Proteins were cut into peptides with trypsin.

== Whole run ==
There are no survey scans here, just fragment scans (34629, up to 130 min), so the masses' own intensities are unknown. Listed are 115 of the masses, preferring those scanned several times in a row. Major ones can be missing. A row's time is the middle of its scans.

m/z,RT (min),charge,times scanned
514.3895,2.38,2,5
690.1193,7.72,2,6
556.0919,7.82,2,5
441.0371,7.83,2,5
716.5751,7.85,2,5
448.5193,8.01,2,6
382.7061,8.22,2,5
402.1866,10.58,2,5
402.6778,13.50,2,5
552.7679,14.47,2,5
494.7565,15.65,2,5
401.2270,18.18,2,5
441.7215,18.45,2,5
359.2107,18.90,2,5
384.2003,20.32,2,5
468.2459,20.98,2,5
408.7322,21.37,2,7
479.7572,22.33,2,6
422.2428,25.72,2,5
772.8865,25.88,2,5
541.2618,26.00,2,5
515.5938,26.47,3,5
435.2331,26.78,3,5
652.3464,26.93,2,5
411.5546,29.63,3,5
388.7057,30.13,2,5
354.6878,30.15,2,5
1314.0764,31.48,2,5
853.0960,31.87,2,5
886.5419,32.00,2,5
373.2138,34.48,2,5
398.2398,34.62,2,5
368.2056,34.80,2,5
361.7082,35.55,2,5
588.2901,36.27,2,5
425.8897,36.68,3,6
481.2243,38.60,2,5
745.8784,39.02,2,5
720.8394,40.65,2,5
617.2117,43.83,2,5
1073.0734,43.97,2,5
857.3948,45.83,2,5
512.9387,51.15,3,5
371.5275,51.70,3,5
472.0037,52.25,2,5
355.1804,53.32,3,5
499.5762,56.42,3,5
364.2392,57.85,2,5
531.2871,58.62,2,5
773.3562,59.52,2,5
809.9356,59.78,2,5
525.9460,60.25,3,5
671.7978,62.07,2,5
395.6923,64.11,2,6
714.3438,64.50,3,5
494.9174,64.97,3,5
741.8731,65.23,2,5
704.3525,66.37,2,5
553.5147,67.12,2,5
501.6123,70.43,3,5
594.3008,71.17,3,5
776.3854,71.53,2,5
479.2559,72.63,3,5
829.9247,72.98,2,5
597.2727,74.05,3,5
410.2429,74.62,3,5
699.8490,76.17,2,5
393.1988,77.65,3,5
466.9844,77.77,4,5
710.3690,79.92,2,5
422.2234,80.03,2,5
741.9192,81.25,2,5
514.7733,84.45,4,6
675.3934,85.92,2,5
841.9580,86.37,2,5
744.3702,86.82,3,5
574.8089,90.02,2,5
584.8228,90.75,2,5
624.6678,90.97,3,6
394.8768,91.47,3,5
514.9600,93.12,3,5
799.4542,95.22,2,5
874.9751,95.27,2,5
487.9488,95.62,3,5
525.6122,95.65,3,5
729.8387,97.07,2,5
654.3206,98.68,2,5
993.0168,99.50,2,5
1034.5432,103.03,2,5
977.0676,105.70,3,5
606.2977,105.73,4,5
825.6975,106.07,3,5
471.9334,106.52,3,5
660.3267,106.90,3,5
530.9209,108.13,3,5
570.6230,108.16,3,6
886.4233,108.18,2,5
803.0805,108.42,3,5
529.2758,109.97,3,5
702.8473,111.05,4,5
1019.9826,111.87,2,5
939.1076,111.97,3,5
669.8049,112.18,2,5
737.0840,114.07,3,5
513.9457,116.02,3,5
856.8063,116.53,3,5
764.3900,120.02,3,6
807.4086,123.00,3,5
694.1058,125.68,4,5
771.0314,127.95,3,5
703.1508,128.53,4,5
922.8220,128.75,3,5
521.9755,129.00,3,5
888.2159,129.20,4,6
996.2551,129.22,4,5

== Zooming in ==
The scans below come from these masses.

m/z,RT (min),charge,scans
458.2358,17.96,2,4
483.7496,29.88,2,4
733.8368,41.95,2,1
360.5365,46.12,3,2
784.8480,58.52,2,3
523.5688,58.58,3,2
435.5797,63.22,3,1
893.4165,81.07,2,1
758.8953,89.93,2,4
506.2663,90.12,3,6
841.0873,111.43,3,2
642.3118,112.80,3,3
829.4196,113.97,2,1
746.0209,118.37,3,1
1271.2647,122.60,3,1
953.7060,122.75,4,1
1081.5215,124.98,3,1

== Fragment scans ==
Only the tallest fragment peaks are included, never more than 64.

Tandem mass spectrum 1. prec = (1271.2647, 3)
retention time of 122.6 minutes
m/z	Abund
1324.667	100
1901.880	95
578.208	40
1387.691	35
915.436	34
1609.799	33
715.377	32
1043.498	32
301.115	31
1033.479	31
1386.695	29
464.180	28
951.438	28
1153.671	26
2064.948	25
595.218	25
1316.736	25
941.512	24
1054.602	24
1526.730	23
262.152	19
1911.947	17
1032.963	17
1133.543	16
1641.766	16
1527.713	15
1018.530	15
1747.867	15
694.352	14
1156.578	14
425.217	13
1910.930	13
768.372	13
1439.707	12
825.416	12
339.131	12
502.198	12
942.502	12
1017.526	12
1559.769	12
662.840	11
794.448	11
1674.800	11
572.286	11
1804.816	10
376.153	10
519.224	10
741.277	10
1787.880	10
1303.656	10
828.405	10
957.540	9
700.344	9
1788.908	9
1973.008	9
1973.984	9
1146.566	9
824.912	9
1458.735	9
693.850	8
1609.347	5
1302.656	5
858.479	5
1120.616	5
Candidate: DGQYMPVSDKGPLFIVYPYDSDPALQSQQFYSR [0.99]
Peak assignments: 1324.667 is y11 | 1901.880 is y16 | 578.208 is int. PYDSD | 915.436 is y7 | 1043.498 is y8 | 301.115 is b3 | 464.180 is b4 | 951.438 is y16^2 | 2064.948 is y17 | 595.218 is b5 | 1526.730 is y13 | 262.152 is y2 | 1911.947 is b17 13C | 1032.963 is y17^2 | 1641.766 is y14 | 1747.867 is b16 | 1156.578 is y9 | 425.217 is y3 | 1910.930 is b17 | 768.372 is b14^2 | 1439.707 is y12 | 825.416 is b15^2 13C | 662.840 is y11^2 | 1674.800 is y29^2 | 572.286 is y4 | 1804.816 is y15 | 376.153 is int. PYD | 828.405 is y6 | 700.344 is y5 | 824.912 is b15^2 | 1458.735 is y25-H2O^2

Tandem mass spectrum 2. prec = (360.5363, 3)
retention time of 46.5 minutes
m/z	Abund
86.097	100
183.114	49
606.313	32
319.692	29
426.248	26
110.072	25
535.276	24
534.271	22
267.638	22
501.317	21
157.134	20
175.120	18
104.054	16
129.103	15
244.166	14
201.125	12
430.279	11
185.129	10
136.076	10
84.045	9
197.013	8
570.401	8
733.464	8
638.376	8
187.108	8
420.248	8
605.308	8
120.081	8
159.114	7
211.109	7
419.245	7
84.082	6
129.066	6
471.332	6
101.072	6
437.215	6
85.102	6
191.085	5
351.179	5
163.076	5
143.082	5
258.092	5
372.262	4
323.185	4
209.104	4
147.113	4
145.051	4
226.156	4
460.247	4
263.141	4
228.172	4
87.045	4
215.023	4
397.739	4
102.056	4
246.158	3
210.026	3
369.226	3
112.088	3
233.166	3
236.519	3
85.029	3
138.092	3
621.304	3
Candidate: EVGGVHAAIAR [0.99]
Peak assignments: 86.097 is immonium L/I | 319.692 is y6^2 | 426.248 is y9^2 | 110.072 is immonium H | 501.317 is y5 | 175.120 is y1 | 201.125 is a2 | 430.279 is y4 | 84.045 is immonium E-H2O | 638.376 is y6 | 211.109 is b2-H2O | 351.179 is int. GGVH | 397.739 is y8^2 | 102.056 is a1 | 246.158 is y2 | 369.226 is y7^2 | 112.088 is immonium R-NH3

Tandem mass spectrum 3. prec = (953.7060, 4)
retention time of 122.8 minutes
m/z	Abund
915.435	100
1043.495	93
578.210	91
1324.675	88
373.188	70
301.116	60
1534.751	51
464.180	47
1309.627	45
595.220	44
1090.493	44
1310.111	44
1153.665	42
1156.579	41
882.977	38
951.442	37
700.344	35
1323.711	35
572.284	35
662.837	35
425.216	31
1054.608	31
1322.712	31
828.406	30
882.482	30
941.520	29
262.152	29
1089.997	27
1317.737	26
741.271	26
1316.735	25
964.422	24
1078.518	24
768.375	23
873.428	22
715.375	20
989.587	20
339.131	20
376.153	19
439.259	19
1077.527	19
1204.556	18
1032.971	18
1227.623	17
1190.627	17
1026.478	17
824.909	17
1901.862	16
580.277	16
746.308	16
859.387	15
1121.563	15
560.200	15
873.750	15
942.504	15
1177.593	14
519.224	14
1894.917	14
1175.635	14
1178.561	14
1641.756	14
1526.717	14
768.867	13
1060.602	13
Same neutral mass as scan 1, in a different charge state and at about the same time. Shared peaks include scan 1's y9, y11, y11^2, y13, y14, y16, y16^2 and y17^2.
Candidate: DGQYMPVSDKGPLFIVYPYDSDPALQSQQFYSR [0.99]
Peak assignments: 915.435 is y7 | 1043.495 is y8 | 578.210 is int. PYDSD | 1324.675 is y11 | 301.116 is b3 | 464.180 is b4 | 595.220 is b5 | 1156.579 is y9 | 951.442 is y16^2 | 700.344 is y5 | 572.284 is y4 | 662.837 is y11^2 | 425.216 is y3 | 828.406 is y6 | 262.152 is y2 | 376.153 is int. PYD | 1077.527 is b19-NH3^2 | 1032.971 is y17^2 | 1227.623 is y10 | 824.909 is b15^2 | 1901.862 is y16 | 1178.561 is b21-NH3^2 | 1641.756 is y14 | 1526.717 is y13

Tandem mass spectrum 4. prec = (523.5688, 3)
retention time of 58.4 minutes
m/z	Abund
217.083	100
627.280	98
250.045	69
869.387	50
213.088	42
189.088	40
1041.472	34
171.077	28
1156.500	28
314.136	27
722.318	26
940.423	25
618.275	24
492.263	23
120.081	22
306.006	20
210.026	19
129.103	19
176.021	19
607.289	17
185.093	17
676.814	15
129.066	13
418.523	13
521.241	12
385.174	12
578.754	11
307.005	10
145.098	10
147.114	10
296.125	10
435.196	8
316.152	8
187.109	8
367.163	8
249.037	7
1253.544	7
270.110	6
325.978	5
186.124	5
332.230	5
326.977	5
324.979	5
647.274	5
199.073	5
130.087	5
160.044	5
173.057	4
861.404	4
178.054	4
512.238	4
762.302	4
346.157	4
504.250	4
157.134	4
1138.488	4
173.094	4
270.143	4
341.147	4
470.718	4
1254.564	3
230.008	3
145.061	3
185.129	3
Candidate: TDVPDTAFDDC[Carbamidomethyl]GKK [0.99]
Peak assignments: 217.083 is b2 | 627.280 is y11^2 | 869.387 is y7 | 213.088 is int. PD | 189.088 is a2 | 1041.472 is y9 | 1156.500 is y10 | 314.136 is int. PDT | 722.318 is y6 | 940.423 is y8 | 618.275 is y11-H2O^2 | 492.263 is y4 | 120.081 is immonium F | 129.103 is y1-H2O | 607.289 is y5 | 185.093 is int. PD-CO | 676.814 is y12^2 | 418.523 is y11^3 | 521.241 is y9^2 | 385.174 is int. PDTA | 578.754 is y10^2 | 145.098 is int. TA-CO | 147.114 is y1 | 296.125 is int. PDT-H2O | 435.196 is y7^2 | 316.152 is b3 | 1253.544 is y11 | 186.124 is int. GK | 332.230 is y3 | 647.274 is int. PDTAFD | 199.073 is b2-H2O | 130.087 is y1-NH3 | 512.238 is y9-H2O^2 | 346.157 is int. C[Carbamidomethyl]GK | 1138.488 is y10-H2O | 173.094 is int. TA | 470.718 is y8^2

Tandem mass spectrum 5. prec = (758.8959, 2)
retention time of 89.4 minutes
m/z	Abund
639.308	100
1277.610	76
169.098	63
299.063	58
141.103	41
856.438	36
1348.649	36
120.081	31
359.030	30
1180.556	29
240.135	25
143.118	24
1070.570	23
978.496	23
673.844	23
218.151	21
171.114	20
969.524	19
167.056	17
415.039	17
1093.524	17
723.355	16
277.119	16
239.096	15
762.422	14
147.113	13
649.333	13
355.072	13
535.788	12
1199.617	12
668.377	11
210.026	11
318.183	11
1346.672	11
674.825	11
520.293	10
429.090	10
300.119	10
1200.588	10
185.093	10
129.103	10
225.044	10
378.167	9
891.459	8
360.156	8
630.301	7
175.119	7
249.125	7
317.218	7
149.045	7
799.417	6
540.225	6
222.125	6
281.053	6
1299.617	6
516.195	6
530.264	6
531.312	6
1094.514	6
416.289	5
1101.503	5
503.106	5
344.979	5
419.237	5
Candidate: AVFETLGMHDVVAK [0.99]
Peak assignments: 856.438 is y8 | 120.081 is immonium F | 143.118 is a2 | 1070.570 is y10 | 673.844 is y12^2 | 218.151 is y2 | 171.114 is b2 | 969.524 is y9 | 147.113 is y1 | 535.788 is y10^2 | 1199.617 is y11 | 668.377 is y6 | 318.183 is b3 | 1346.672 is y12 | 1200.588 is b11 | 129.103 is y1-H2O | 378.167 is int. FET | 360.156 is int. FET-H2O | 317.218 is y3 | 799.417 is y7 | 530.264 is b5-H2O | 531.312 is y5 | 416.289 is y4 | 1101.503 is b10
Probable second peptide in the scan: APAPSDSEIETMLR (2+), giving 169.098 is b2 | 175.119 is y1 | 240.135 is b3 | 520.293 is y4 | 649.333 is y5 | 762.422 is y6 | 891.459 is y7 | 978.496 is y8 | 1093.524 is y9 | 1180.556 is y10 | 1277.610 is y11 | 1348.649 is y12

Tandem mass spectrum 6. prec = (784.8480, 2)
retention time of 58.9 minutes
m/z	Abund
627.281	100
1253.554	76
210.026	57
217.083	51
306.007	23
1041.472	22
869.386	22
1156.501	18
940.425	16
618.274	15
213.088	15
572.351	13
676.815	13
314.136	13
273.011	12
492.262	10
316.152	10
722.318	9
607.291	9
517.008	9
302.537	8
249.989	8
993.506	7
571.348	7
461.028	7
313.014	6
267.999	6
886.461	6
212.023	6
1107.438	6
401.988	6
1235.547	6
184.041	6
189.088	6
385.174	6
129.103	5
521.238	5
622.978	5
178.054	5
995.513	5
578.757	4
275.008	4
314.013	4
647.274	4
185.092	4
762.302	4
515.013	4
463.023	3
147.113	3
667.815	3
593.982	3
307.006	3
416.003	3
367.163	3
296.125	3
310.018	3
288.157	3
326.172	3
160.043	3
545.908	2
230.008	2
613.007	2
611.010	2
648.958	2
Same neutral mass as scan 4, in a different charge state and at about the same time. The peaks in common include scan 4's y8, y9, y9^2, y10, y10^2, y11, y11^2 and y12^2.
Candidate: TDVPDTAFDDC[Carbamidomethyl]GKK [0.99]
Peak assignments: 627.281 is y11^2 | 1253.554 is y11 | 217.083 is b2 | 1041.472 is y9 | 869.386 is y7 | 1156.501 is y10 | 940.425 is y8 | 618.274 is y11-H2O^2 | 213.088 is int. PD | 676.815 is y12^2 | 314.136 is int. PDT | 492.262 is y4 | 316.152 is b3 | 722.318 is y6 | 607.291 is y5 | 1235.547 is y11-H2O | 189.088 is a2 | 385.174 is int. PDTA | 129.103 is y1-H2O | 521.238 is y9^2 | 578.757 is y10^2 | 647.274 is int. PDTAFD | 185.092 is int. PD-CO | 147.113 is y1 | 667.815 is y12-H2O^2 | 296.125 is int. PDT-H2O | 288.157 is a3

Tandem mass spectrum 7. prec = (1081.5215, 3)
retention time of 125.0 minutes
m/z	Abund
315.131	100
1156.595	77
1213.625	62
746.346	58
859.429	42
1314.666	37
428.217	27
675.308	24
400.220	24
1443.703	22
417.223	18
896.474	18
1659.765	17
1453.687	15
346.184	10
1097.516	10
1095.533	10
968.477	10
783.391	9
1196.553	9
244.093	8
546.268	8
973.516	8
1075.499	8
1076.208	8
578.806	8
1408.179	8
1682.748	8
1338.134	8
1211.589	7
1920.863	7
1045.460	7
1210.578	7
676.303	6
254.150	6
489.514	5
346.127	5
Candidate: AQDIPEGSGLELLMESEETGPSLLAEEAGNR [0.99]
Peak assignments: 315.131 is b3 | 1156.595 is y11 | 1213.625 is y12 | 746.346 is y7 | 859.429 is y8 | 1314.666 is y13 | 428.217 is b4 | 675.308 is y6 | 400.220 is a4 | 1443.703 is y14 | 417.223 is y4 | 1659.765 is y16 | 346.184 is y3 | 1097.516 is b11 | 968.477 is b10 | 244.093 is int. QD | 546.268 is y5 | 1075.499 is parent-H2O^3 | 578.806 is y11^2 | 1408.179 is y27^2 | 1211.589 is b12 13C | 1210.578 is b12 | 346.127 is int. ESE

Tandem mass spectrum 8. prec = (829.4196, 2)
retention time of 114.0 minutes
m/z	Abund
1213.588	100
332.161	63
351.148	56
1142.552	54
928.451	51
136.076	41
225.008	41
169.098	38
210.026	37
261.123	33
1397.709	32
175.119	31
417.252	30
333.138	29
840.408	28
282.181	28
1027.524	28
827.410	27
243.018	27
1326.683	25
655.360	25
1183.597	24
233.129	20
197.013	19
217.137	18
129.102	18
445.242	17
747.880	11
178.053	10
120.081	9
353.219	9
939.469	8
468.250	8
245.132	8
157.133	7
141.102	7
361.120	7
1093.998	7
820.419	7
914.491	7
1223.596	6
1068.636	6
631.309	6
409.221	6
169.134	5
Candidate: YPAIADVTGDFVYAR [0.90]
Peak assignments: 1213.588 is y11 | 332.161 is b3 | 1142.552 is y10 | 928.451 is y8 | 136.076 is immonium Y | 169.098 is int. PA | 261.123 is b2 | 1397.709 is y13 | 175.119 is y1 | 417.252 is a4 | 282.181 is int. PAI | 1027.524 is y9 | 827.410 is y7 | 1326.683 is y12 | 655.360 is y5 | 233.129 is a2 | 445.242 is b4 | 747.880 is y14^2 | 120.081 is immonium F | 353.219 is int. PAIA | 468.250 is int. PAIAD | 141.102 is int. PA-CO | 820.419 is parent-H2O^2 | 631.309 is b6 | 409.221 is y3

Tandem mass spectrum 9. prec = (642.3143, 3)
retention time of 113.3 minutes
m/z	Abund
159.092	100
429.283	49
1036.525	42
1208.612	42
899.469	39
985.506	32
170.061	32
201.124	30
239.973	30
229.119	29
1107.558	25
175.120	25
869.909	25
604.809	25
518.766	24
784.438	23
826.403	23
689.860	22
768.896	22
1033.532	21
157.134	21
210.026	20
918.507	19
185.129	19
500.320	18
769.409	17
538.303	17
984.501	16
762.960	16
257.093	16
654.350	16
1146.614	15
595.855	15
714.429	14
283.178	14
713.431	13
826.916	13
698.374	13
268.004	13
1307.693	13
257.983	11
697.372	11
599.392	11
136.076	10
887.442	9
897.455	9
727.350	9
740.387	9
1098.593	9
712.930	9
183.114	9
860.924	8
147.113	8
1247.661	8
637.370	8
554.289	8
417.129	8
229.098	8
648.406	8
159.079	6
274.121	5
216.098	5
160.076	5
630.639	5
Candidate: WSDGTAVTAHDFVYSLR [0.99]
Peak assignments: 159.092 is immonium W | 1036.525 is y8 | 1208.612 is y10 | 899.469 is y7 | 201.124 is int. VT | 1107.558 is y9 | 175.120 is y1 | 604.809 is y10^2 | 518.766 is y8^2 | 784.438 is y6 | 826.403 is y15^2 | 689.860 is y12^2 | 768.896 is y14^2 | 538.303 is y4 | 654.350 is y11^2 | 1307.693 is y11 | 136.076 is immonium Y | 740.387 is y13^2 | 183.114 is int. VT-H2O | 860.924 is y16-H2O^2 | 637.370 is y5 | 554.289 is y9^2 | 159.079 is int. GT | 274.121 is b2

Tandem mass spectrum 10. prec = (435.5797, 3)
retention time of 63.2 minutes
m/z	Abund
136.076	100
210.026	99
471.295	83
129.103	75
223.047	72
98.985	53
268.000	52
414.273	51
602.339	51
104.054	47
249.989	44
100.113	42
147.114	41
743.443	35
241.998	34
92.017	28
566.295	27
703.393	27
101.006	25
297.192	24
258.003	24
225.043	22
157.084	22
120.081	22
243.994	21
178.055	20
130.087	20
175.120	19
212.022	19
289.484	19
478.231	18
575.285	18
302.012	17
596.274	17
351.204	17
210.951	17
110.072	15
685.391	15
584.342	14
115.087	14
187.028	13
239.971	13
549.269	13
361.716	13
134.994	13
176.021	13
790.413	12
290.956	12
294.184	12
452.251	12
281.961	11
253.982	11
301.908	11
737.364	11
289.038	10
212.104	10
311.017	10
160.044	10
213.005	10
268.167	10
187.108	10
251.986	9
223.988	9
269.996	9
Candidate: KVSVTSTMGPGLK [0.99]
Peak assignments: 471.295 is y5 | 129.103 is y1-H2O | 414.273 is b4 | 104.054 is immonium M | 147.114 is y1 | 703.393 is b7 | 297.192 is b3-H2O | 130.087 is y1-NH3 | 685.391 is b7-H2O | 584.342 is b6-H2O | 790.413 is y8 | 212.104 is int. GPG | 268.167 is int. PGL

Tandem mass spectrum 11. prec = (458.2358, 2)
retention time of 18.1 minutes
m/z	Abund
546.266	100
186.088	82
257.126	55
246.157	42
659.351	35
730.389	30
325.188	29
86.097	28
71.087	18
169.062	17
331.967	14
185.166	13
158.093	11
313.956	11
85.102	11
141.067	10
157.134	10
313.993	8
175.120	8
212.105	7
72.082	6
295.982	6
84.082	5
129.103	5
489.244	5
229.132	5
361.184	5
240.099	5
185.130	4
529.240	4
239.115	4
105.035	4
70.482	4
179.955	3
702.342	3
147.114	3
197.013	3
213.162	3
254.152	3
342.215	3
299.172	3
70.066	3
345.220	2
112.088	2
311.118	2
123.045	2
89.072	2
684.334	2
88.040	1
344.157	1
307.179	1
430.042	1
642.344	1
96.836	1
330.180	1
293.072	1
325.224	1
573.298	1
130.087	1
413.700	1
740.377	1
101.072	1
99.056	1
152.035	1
Candidate: ANAIGQDAR [0.99]
Peak assignments: 546.266 is y5 | 186.088 is b2 | 257.126 is b3 | 246.157 is y2 | 659.351 is y6 | 730.389 is y7 | 86.097 is immonium L/I | 169.062 is b2-NH3 | 158.093 is a2 | 157.134 is int. AI-CO | 175.120 is y1 | 489.244 is y4 | 229.132 is a3 | 361.184 is y3 | 240.099 is b3-NH3 | 185.130 is int. AI | 529.240 is y5-NH3 | 239.115 is b3-H2O | 299.172 is int. NAI | 112.088 is immonium R-NH3 | 88.040 is immonium D | 344.157 is y3-NH3 | 330.180 is y6^2 | 101.072 is immonium Q

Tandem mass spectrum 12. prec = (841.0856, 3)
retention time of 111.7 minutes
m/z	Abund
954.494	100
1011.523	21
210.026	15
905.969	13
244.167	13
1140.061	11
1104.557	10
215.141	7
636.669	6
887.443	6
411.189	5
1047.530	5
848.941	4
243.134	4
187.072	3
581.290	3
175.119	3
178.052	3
Candidate: ELADANPGGGSYELRPIGAYFPAR [0.90]
Peak assignments: 954.494 is y18^2 | 1011.523 is y19^2 | 905.969 is y17^2 | 1140.061 is y22^2 | 1104.557 is y21^2 | 215.141 is a2 | 411.189 is b4-H2O | 848.941 is y15^2 | 243.134 is b2 | 187.072 is int. AD | 175.119 is y1

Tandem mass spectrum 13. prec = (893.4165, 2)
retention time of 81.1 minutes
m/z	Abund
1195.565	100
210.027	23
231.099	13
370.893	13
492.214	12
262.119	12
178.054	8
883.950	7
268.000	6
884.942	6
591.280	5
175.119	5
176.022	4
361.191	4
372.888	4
Candidate: TEFNVPATADTETYAR [0.90]
Peak assignments: 1195.565 is y11 | 231.099 is b2 | 492.214 is b4 | 262.119 is int. FN | 591.280 is b5 | 175.119 is y1 | 361.191 is int. FNV

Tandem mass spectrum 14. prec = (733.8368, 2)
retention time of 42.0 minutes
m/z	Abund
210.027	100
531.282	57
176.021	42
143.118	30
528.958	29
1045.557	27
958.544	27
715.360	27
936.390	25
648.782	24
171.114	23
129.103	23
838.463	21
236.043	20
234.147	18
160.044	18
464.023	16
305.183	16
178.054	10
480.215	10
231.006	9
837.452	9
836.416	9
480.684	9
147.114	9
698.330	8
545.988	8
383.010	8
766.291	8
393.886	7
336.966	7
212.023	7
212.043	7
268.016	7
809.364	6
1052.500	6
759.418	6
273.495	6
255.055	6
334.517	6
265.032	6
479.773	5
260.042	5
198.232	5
Candidate: AVEDDKYDPEASK [0.99]
Peak assignments: 531.282 is y5 | 143.118 is a2 | 936.390 is b8 | 648.782 is y11^2 | 171.114 is b2 | 129.103 is y1-H2O | 234.147 is y2 | 305.183 is y3 | 147.114 is y1 | 698.330 is y12^2 | 809.364 is y7 | 1052.500 is y9

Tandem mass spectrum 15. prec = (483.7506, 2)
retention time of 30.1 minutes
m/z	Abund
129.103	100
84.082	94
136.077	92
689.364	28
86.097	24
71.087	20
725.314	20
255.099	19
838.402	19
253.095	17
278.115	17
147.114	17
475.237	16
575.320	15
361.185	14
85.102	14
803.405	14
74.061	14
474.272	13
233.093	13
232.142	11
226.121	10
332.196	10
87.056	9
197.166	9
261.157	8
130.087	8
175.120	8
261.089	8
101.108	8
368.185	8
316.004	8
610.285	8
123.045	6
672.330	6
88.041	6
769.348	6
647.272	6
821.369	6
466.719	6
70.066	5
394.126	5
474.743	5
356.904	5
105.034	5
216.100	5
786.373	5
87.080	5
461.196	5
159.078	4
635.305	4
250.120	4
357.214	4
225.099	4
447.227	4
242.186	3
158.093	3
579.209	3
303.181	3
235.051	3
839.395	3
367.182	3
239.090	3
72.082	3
Candidate: KLDYDANK [0.99]
Peak assignments: 129.103 is y1-H2O | 84.082 is immonium K-NH3 | 136.077 is immonium Y | 86.097 is immonium L/I | 725.314 is y6 | 838.402 is y7 | 147.114 is y1 | 475.237 is parent-NH3^2 | 332.196 is y3 | 87.056 is immonium N | 261.157 is y2 | 130.087 is y1-NH3 | 101.108 is a1 | 610.285 is y5 | 88.041 is immonium D | 821.369 is y7-NH3 | 394.126 is int. DYD | 474.743 is parent-H2O^2 | 635.305 is b5 | 357.214 is b3 | 447.227 is y4 | 242.186 is b2

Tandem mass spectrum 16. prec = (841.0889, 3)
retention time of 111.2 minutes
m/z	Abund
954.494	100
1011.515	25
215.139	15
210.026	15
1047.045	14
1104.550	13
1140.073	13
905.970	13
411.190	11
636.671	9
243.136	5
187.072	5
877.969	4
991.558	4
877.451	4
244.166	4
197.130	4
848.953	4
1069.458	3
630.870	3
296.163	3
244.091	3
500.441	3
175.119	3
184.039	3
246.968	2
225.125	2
The same precursor as scan 12 and at about the same time. Recurring here: that scan's b2, y1, y15^2, y17^2, y18^2, y19^2, y21^2 and y22^2.
Candidate: ELADANPGGGSYELRPIGAYFPAR [0.90]
Peak assignments: 954.494 is y18^2 | 1011.515 is y19^2 | 215.139 is a2 | 1047.045 is y20^2 | 1104.550 is y21^2 | 1140.073 is y22^2 | 905.970 is y17^2 | 411.190 is b4-H2O | 243.136 is b2 | 187.072 is int. AD | 991.558 is y9 | 877.451 is y16^2 | 848.953 is y15^2 | 630.870 is y11^2 | 296.163 is b3-H2O | 175.119 is y1 | 225.125 is b2-H2O

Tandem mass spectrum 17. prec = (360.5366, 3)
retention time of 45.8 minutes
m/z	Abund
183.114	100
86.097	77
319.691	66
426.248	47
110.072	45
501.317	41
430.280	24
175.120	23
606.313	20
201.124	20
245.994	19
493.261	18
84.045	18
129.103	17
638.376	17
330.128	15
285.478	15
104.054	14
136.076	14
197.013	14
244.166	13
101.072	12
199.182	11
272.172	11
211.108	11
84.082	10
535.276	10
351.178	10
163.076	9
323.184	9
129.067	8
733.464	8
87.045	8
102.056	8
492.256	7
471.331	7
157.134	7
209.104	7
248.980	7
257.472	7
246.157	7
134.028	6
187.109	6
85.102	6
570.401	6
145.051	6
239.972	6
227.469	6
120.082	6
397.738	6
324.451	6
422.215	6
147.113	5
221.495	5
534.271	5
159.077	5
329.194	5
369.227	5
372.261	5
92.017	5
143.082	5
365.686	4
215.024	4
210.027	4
The same precursor as scan 2. Shared peaks include that scan's y2, y4, y5, y6, y6^2, y7^2, y8^2 and y9^2.
Candidate: EVGGVHAAIAR [0.99]
Peak assignments: 86.097 is immonium L/I | 319.691 is y6^2 | 426.248 is y9^2 | 110.072 is immonium H | 501.317 is y5 | 430.280 is y4 | 175.120 is y1 | 201.124 is a2 | 84.045 is immonium E-H2O | 638.376 is y6 | 211.108 is b2-H2O | 351.178 is int. GGVH | 102.056 is a1 | 209.104 is int. HA | 246.157 is y2 | 397.738 is y8^2 | 369.227 is y7^2 | 143.082 is int. AA

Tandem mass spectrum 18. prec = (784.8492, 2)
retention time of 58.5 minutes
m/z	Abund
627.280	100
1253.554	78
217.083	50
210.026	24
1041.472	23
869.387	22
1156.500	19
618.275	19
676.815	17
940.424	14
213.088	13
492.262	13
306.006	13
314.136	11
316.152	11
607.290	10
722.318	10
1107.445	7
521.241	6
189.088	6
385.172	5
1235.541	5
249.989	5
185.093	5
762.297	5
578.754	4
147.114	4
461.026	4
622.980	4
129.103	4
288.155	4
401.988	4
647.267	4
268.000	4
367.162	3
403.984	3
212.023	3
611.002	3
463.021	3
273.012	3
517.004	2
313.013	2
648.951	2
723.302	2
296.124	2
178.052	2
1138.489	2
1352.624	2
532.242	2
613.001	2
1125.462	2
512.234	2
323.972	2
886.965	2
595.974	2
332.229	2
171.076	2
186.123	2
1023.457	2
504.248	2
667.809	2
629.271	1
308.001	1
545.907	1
Same neutral mass as scan 4, in a different charge state and at about the same time. Recurring here: scan 4's y8, y9, y9^2, y10, y10^2, y11, y11^2 and y12^2.
Candidate: TDVPDTAFDDC[Carbamidomethyl]GKK [0.99]
Peak assignments: 627.280 is y11^2 | 1253.554 is y11 | 217.083 is b2 | 1041.472 is y9 | 869.387 is y7 | 1156.500 is y10 | 618.275 is y11-H2O^2 | 676.815 is y12^2 | 940.424 is y8 | 213.088 is int. PD | 492.262 is y4 | 314.136 is int. PDT | 316.152 is b3 | 607.290 is y5 | 722.318 is y6 | 521.241 is y9^2 | 189.088 is a2 | 385.172 is int. PDTA | 1235.541 is y11-H2O | 185.093 is int. PD-CO | 578.754 is y10^2 | 147.114 is y1 | 129.103 is y1-H2O | 288.155 is a3 | 647.267 is int. PDTAFD | 296.124 is int. PDT-H2O | 1138.489 is y10-H2O | 1352.624 is y12 | 532.242 is int. PDTAF | 512.234 is y9-H2O^2 | 332.229 is y3 | 186.123 is int. GK | 1023.457 is y9-H2O | 667.809 is y12-H2O^2

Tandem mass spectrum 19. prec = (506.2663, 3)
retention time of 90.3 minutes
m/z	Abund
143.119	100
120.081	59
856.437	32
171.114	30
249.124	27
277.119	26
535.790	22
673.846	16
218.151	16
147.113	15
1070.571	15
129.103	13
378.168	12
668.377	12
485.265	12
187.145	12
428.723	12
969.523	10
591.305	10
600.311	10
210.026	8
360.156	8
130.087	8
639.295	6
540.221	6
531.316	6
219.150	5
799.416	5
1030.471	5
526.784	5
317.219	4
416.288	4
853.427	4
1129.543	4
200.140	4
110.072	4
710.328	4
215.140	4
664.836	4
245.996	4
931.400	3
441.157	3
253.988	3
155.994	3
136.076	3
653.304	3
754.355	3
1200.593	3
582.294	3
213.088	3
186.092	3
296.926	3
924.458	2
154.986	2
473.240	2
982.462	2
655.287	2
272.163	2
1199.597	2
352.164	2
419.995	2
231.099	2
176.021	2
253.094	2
The same neutral mass as scan 5, at another charge. Recurring here: that scan's y5, y6, y7, y8, y9, y10, y10^2 and y12^2.
Candidate: AVFETLGMHDVVAK [0.99]
Peak assignments: 143.119 is a2 | 120.081 is immonium F | 856.437 is y8 | 171.114 is b2 | 249.124 is int. FE-CO | 277.119 is int. FE | 535.790 is y10^2 | 673.846 is y12^2 | 218.151 is y2 | 147.113 is y1 | 1070.571 is y10 | 129.103 is y1-H2O | 378.168 is int. FET | 668.377 is y6 | 485.265 is y9^2 | 187.145 is int. TL-CO | 428.723 is y8^2 | 969.523 is y9 | 591.305 is y11-H2O^2 | 600.311 is y11^2 | 360.156 is int. FET-H2O | 130.087 is y1-NH3 | 531.316 is y5 | 799.416 is y7 | 526.784 is y10-H2O^2 | 317.219 is y3 | 416.288 is y4 | 200.140 is y2-H2O | 110.072 is immonium H | 215.140 is int. TL | 664.836 is y12-H2O^2 | 441.157 is int. GMHD | 213.088 is int. ET-H2O | 272.163 is int. TLG | 352.164 is int. HDV | 231.099 is int. ET | 253.094 is int. HD

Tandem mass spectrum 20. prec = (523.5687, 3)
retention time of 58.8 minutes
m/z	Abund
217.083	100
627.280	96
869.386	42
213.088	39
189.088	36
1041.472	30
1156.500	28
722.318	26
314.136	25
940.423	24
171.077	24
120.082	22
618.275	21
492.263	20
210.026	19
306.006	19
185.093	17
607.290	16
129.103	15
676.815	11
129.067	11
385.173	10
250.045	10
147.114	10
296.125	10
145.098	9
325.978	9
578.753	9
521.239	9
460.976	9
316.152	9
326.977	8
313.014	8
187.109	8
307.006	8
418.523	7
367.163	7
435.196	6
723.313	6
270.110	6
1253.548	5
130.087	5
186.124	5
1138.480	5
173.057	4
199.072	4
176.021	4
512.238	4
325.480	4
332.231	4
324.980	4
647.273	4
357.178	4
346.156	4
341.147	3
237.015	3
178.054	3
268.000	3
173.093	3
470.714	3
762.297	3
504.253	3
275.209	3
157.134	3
The same precursor as scan 4 and at about the same time. Shared peaks include scan 4's y9, y9^2, y10, y10^2, y11, y11^2, y11^3 and y12^2.
Candidate: TDVPDTAFDDC[Carbamidomethyl]GKK [0.99]
Peak assignments: 217.083 is b2 | 627.280 is y11^2 | 869.386 is y7 | 213.088 is int. PD | 189.088 is a2 | 1041.472 is y9 | 1156.500 is y10 | 722.318 is y6 | 314.136 is int. PDT | 940.423 is y8 | 120.082 is immonium F | 618.275 is y11-H2O^2 | 492.263 is y4 | 185.093 is int. PD-CO | 607.290 is y5 | 129.103 is y1-H2O | 676.815 is y12^2 | 385.173 is int. PDTA | 147.114 is y1 | 296.125 is int. PDT-H2O | 145.098 is int. TA-CO | 578.753 is y10^2 | 521.239 is y9^2 | 316.152 is b3 | 418.523 is y11^3 | 435.196 is y7^2 | 1253.548 is y11 | 130.087 is y1-NH3 | 186.124 is int. GK | 1138.480 is y10-H2O | 199.072 is b2-H2O | 512.238 is y9-H2O^2 | 332.231 is y3 | 647.273 is int. PDTAFD | 346.156 is int. C[Carbamidomethyl]GK | 173.093 is int. TA | 470.714 is y8^2 | 275.209 is y2

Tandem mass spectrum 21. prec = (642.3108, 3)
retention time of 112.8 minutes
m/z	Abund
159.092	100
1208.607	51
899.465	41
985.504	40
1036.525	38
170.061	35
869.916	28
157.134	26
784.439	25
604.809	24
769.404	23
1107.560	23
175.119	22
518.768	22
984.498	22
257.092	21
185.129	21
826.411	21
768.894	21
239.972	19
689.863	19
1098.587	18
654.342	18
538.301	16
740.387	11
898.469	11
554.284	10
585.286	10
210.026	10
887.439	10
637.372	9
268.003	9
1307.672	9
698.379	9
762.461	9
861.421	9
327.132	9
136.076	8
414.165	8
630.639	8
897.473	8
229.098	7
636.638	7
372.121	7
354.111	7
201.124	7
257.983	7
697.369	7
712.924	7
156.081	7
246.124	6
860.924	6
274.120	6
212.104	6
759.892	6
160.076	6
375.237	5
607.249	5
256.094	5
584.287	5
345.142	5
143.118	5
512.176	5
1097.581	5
The same precursor as scan 9 and at about the same time. Shared peaks include that scan's y10, y10^2, y11, y11^2, y12^2, y13^2, y14^2 and y15^2.
Candidate: WSDGTAVTAHDFVYSLR [0.99]
Peak assignments: 159.092 is immonium W | 1208.607 is y10 | 899.465 is y7 | 1036.525 is y8 | 784.439 is y6 | 604.809 is y10^2 | 1107.560 is y9 | 175.119 is y1 | 518.768 is y8^2 | 826.411 is y15^2 | 768.894 is y14^2 | 689.863 is y12^2 | 654.342 is y11^2 | 538.301 is y4 | 740.387 is y13^2 | 554.284 is y9^2 | 637.372 is y5 | 1307.672 is y11 | 861.421 is y16-NH3^2 | 136.076 is immonium Y | 636.638 is parent-NH3^3 | 201.124 is int. VT | 246.124 is a2 | 860.924 is y16-H2O^2 | 274.120 is b2 | 759.892 is y14-H2O^2 | 375.237 is y3 | 345.142 is int. DGTA

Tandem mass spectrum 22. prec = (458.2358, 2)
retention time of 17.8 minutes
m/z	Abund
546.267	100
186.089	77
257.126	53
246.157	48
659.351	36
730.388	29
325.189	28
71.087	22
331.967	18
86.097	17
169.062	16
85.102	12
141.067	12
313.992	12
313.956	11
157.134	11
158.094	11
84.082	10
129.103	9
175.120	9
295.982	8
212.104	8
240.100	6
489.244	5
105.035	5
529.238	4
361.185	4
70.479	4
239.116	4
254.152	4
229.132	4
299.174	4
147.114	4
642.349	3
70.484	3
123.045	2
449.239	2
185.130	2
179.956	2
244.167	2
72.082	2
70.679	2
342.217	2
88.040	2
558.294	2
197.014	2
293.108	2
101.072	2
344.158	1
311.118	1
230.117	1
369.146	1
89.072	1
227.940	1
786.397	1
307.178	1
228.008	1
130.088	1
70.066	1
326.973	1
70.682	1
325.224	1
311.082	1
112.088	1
Same precursor as scan 11 and at about the same time. The peaks in common include scan 11's b3, y1, y2, y3, y4, y5, y6 and y7.
Candidate: ANAIGQDAR [0.99]
Peak assignments: 546.267 is y5 | 186.089 is b2 | 257.126 is b3 | 246.157 is y2 | 659.351 is y6 | 730.388 is y7 | 86.097 is immonium L/I | 169.062 is b2-NH3 | 157.134 is int. AI-CO | 158.094 is a2 | 175.120 is y1 | 240.100 is b3-NH3 | 489.244 is y4 | 529.238 is y5-NH3 | 361.185 is y3 | 239.116 is b3-H2O | 229.132 is a3 | 299.174 is int. NAI | 185.130 is int. AI | 88.040 is immonium D | 101.072 is immonium Q | 344.158 is y3-NH3 | 112.088 is immonium R-NH3

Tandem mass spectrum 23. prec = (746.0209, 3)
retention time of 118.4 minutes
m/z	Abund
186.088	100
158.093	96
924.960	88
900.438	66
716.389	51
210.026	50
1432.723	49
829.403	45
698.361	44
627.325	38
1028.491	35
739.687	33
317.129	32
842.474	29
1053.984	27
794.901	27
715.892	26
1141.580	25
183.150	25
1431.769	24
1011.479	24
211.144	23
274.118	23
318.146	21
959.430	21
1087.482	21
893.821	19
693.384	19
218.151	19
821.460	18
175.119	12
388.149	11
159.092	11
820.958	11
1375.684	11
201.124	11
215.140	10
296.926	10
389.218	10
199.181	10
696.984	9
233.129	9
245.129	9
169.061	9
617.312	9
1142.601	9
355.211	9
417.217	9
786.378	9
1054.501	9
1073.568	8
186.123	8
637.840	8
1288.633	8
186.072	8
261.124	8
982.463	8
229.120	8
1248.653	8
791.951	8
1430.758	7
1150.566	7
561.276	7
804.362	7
Candidate: NASDPYGVGSFLQAMASGQHAK [0.99]
Peak assignments: 186.088 is b2 | 158.093 is a2 | 924.960 is y18^2 | 900.438 is y9 | 1432.723 is y14 | 829.403 is y8 | 698.361 is y7 | 627.325 is y6 | 1028.491 is y10 | 794.901 is y16^2 | 1141.580 is y11 | 1011.479 is y10-NH3 | 318.146 is int. PYG | 218.151 is y2 | 388.149 is b4 | 1375.684 is y13 | 201.124 is y2-NH3 | 389.218 is int. FLQ | 233.129 is int. PY-CO | 245.129 is a3 | 169.061 is b2-NH3 | 355.211 is y3 | 417.217 is int. PYGV | 786.378 is y16-NH3^2 | 261.124 is int. PY | 982.463 is y19^2 | 804.362 is b8

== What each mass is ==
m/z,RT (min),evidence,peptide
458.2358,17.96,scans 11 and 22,ANAIGQDAR
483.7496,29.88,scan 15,KLDYDANK
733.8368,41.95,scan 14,AVEDDKYDPEASK
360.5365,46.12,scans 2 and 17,EVGGVHAAIAR
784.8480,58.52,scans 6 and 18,TDVPDTAFDDC[Carbamidomethyl]GKK
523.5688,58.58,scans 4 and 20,TDVPDTAFDDC[Carbamidomethyl]GKK
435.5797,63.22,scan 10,KVSVTSTMGPGLK
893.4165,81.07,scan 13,TEFNVPATADTETYAR
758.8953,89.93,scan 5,AVFETLGMHDVVAK
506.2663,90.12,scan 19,AVFETLGMHDVVAK
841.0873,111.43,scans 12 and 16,ELADANPGGGSYELRPIGAYFPAR
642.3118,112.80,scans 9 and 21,WSDGTAVTAHDFVYSLR
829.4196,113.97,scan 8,YPAIADVTGDFVYAR
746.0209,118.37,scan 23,NASDPYGVGSFLQAMASGQHAK
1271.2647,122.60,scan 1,DGQYMPVSDKGPLFIVYPYDSDPALQSQQFYSR
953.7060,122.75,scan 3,DGQYMPVSDKGPLFIVYPYDSDPALQSQQFYSR
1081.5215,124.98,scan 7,AQDIPEGSGLELLMESEETGPSLLAEEAGNR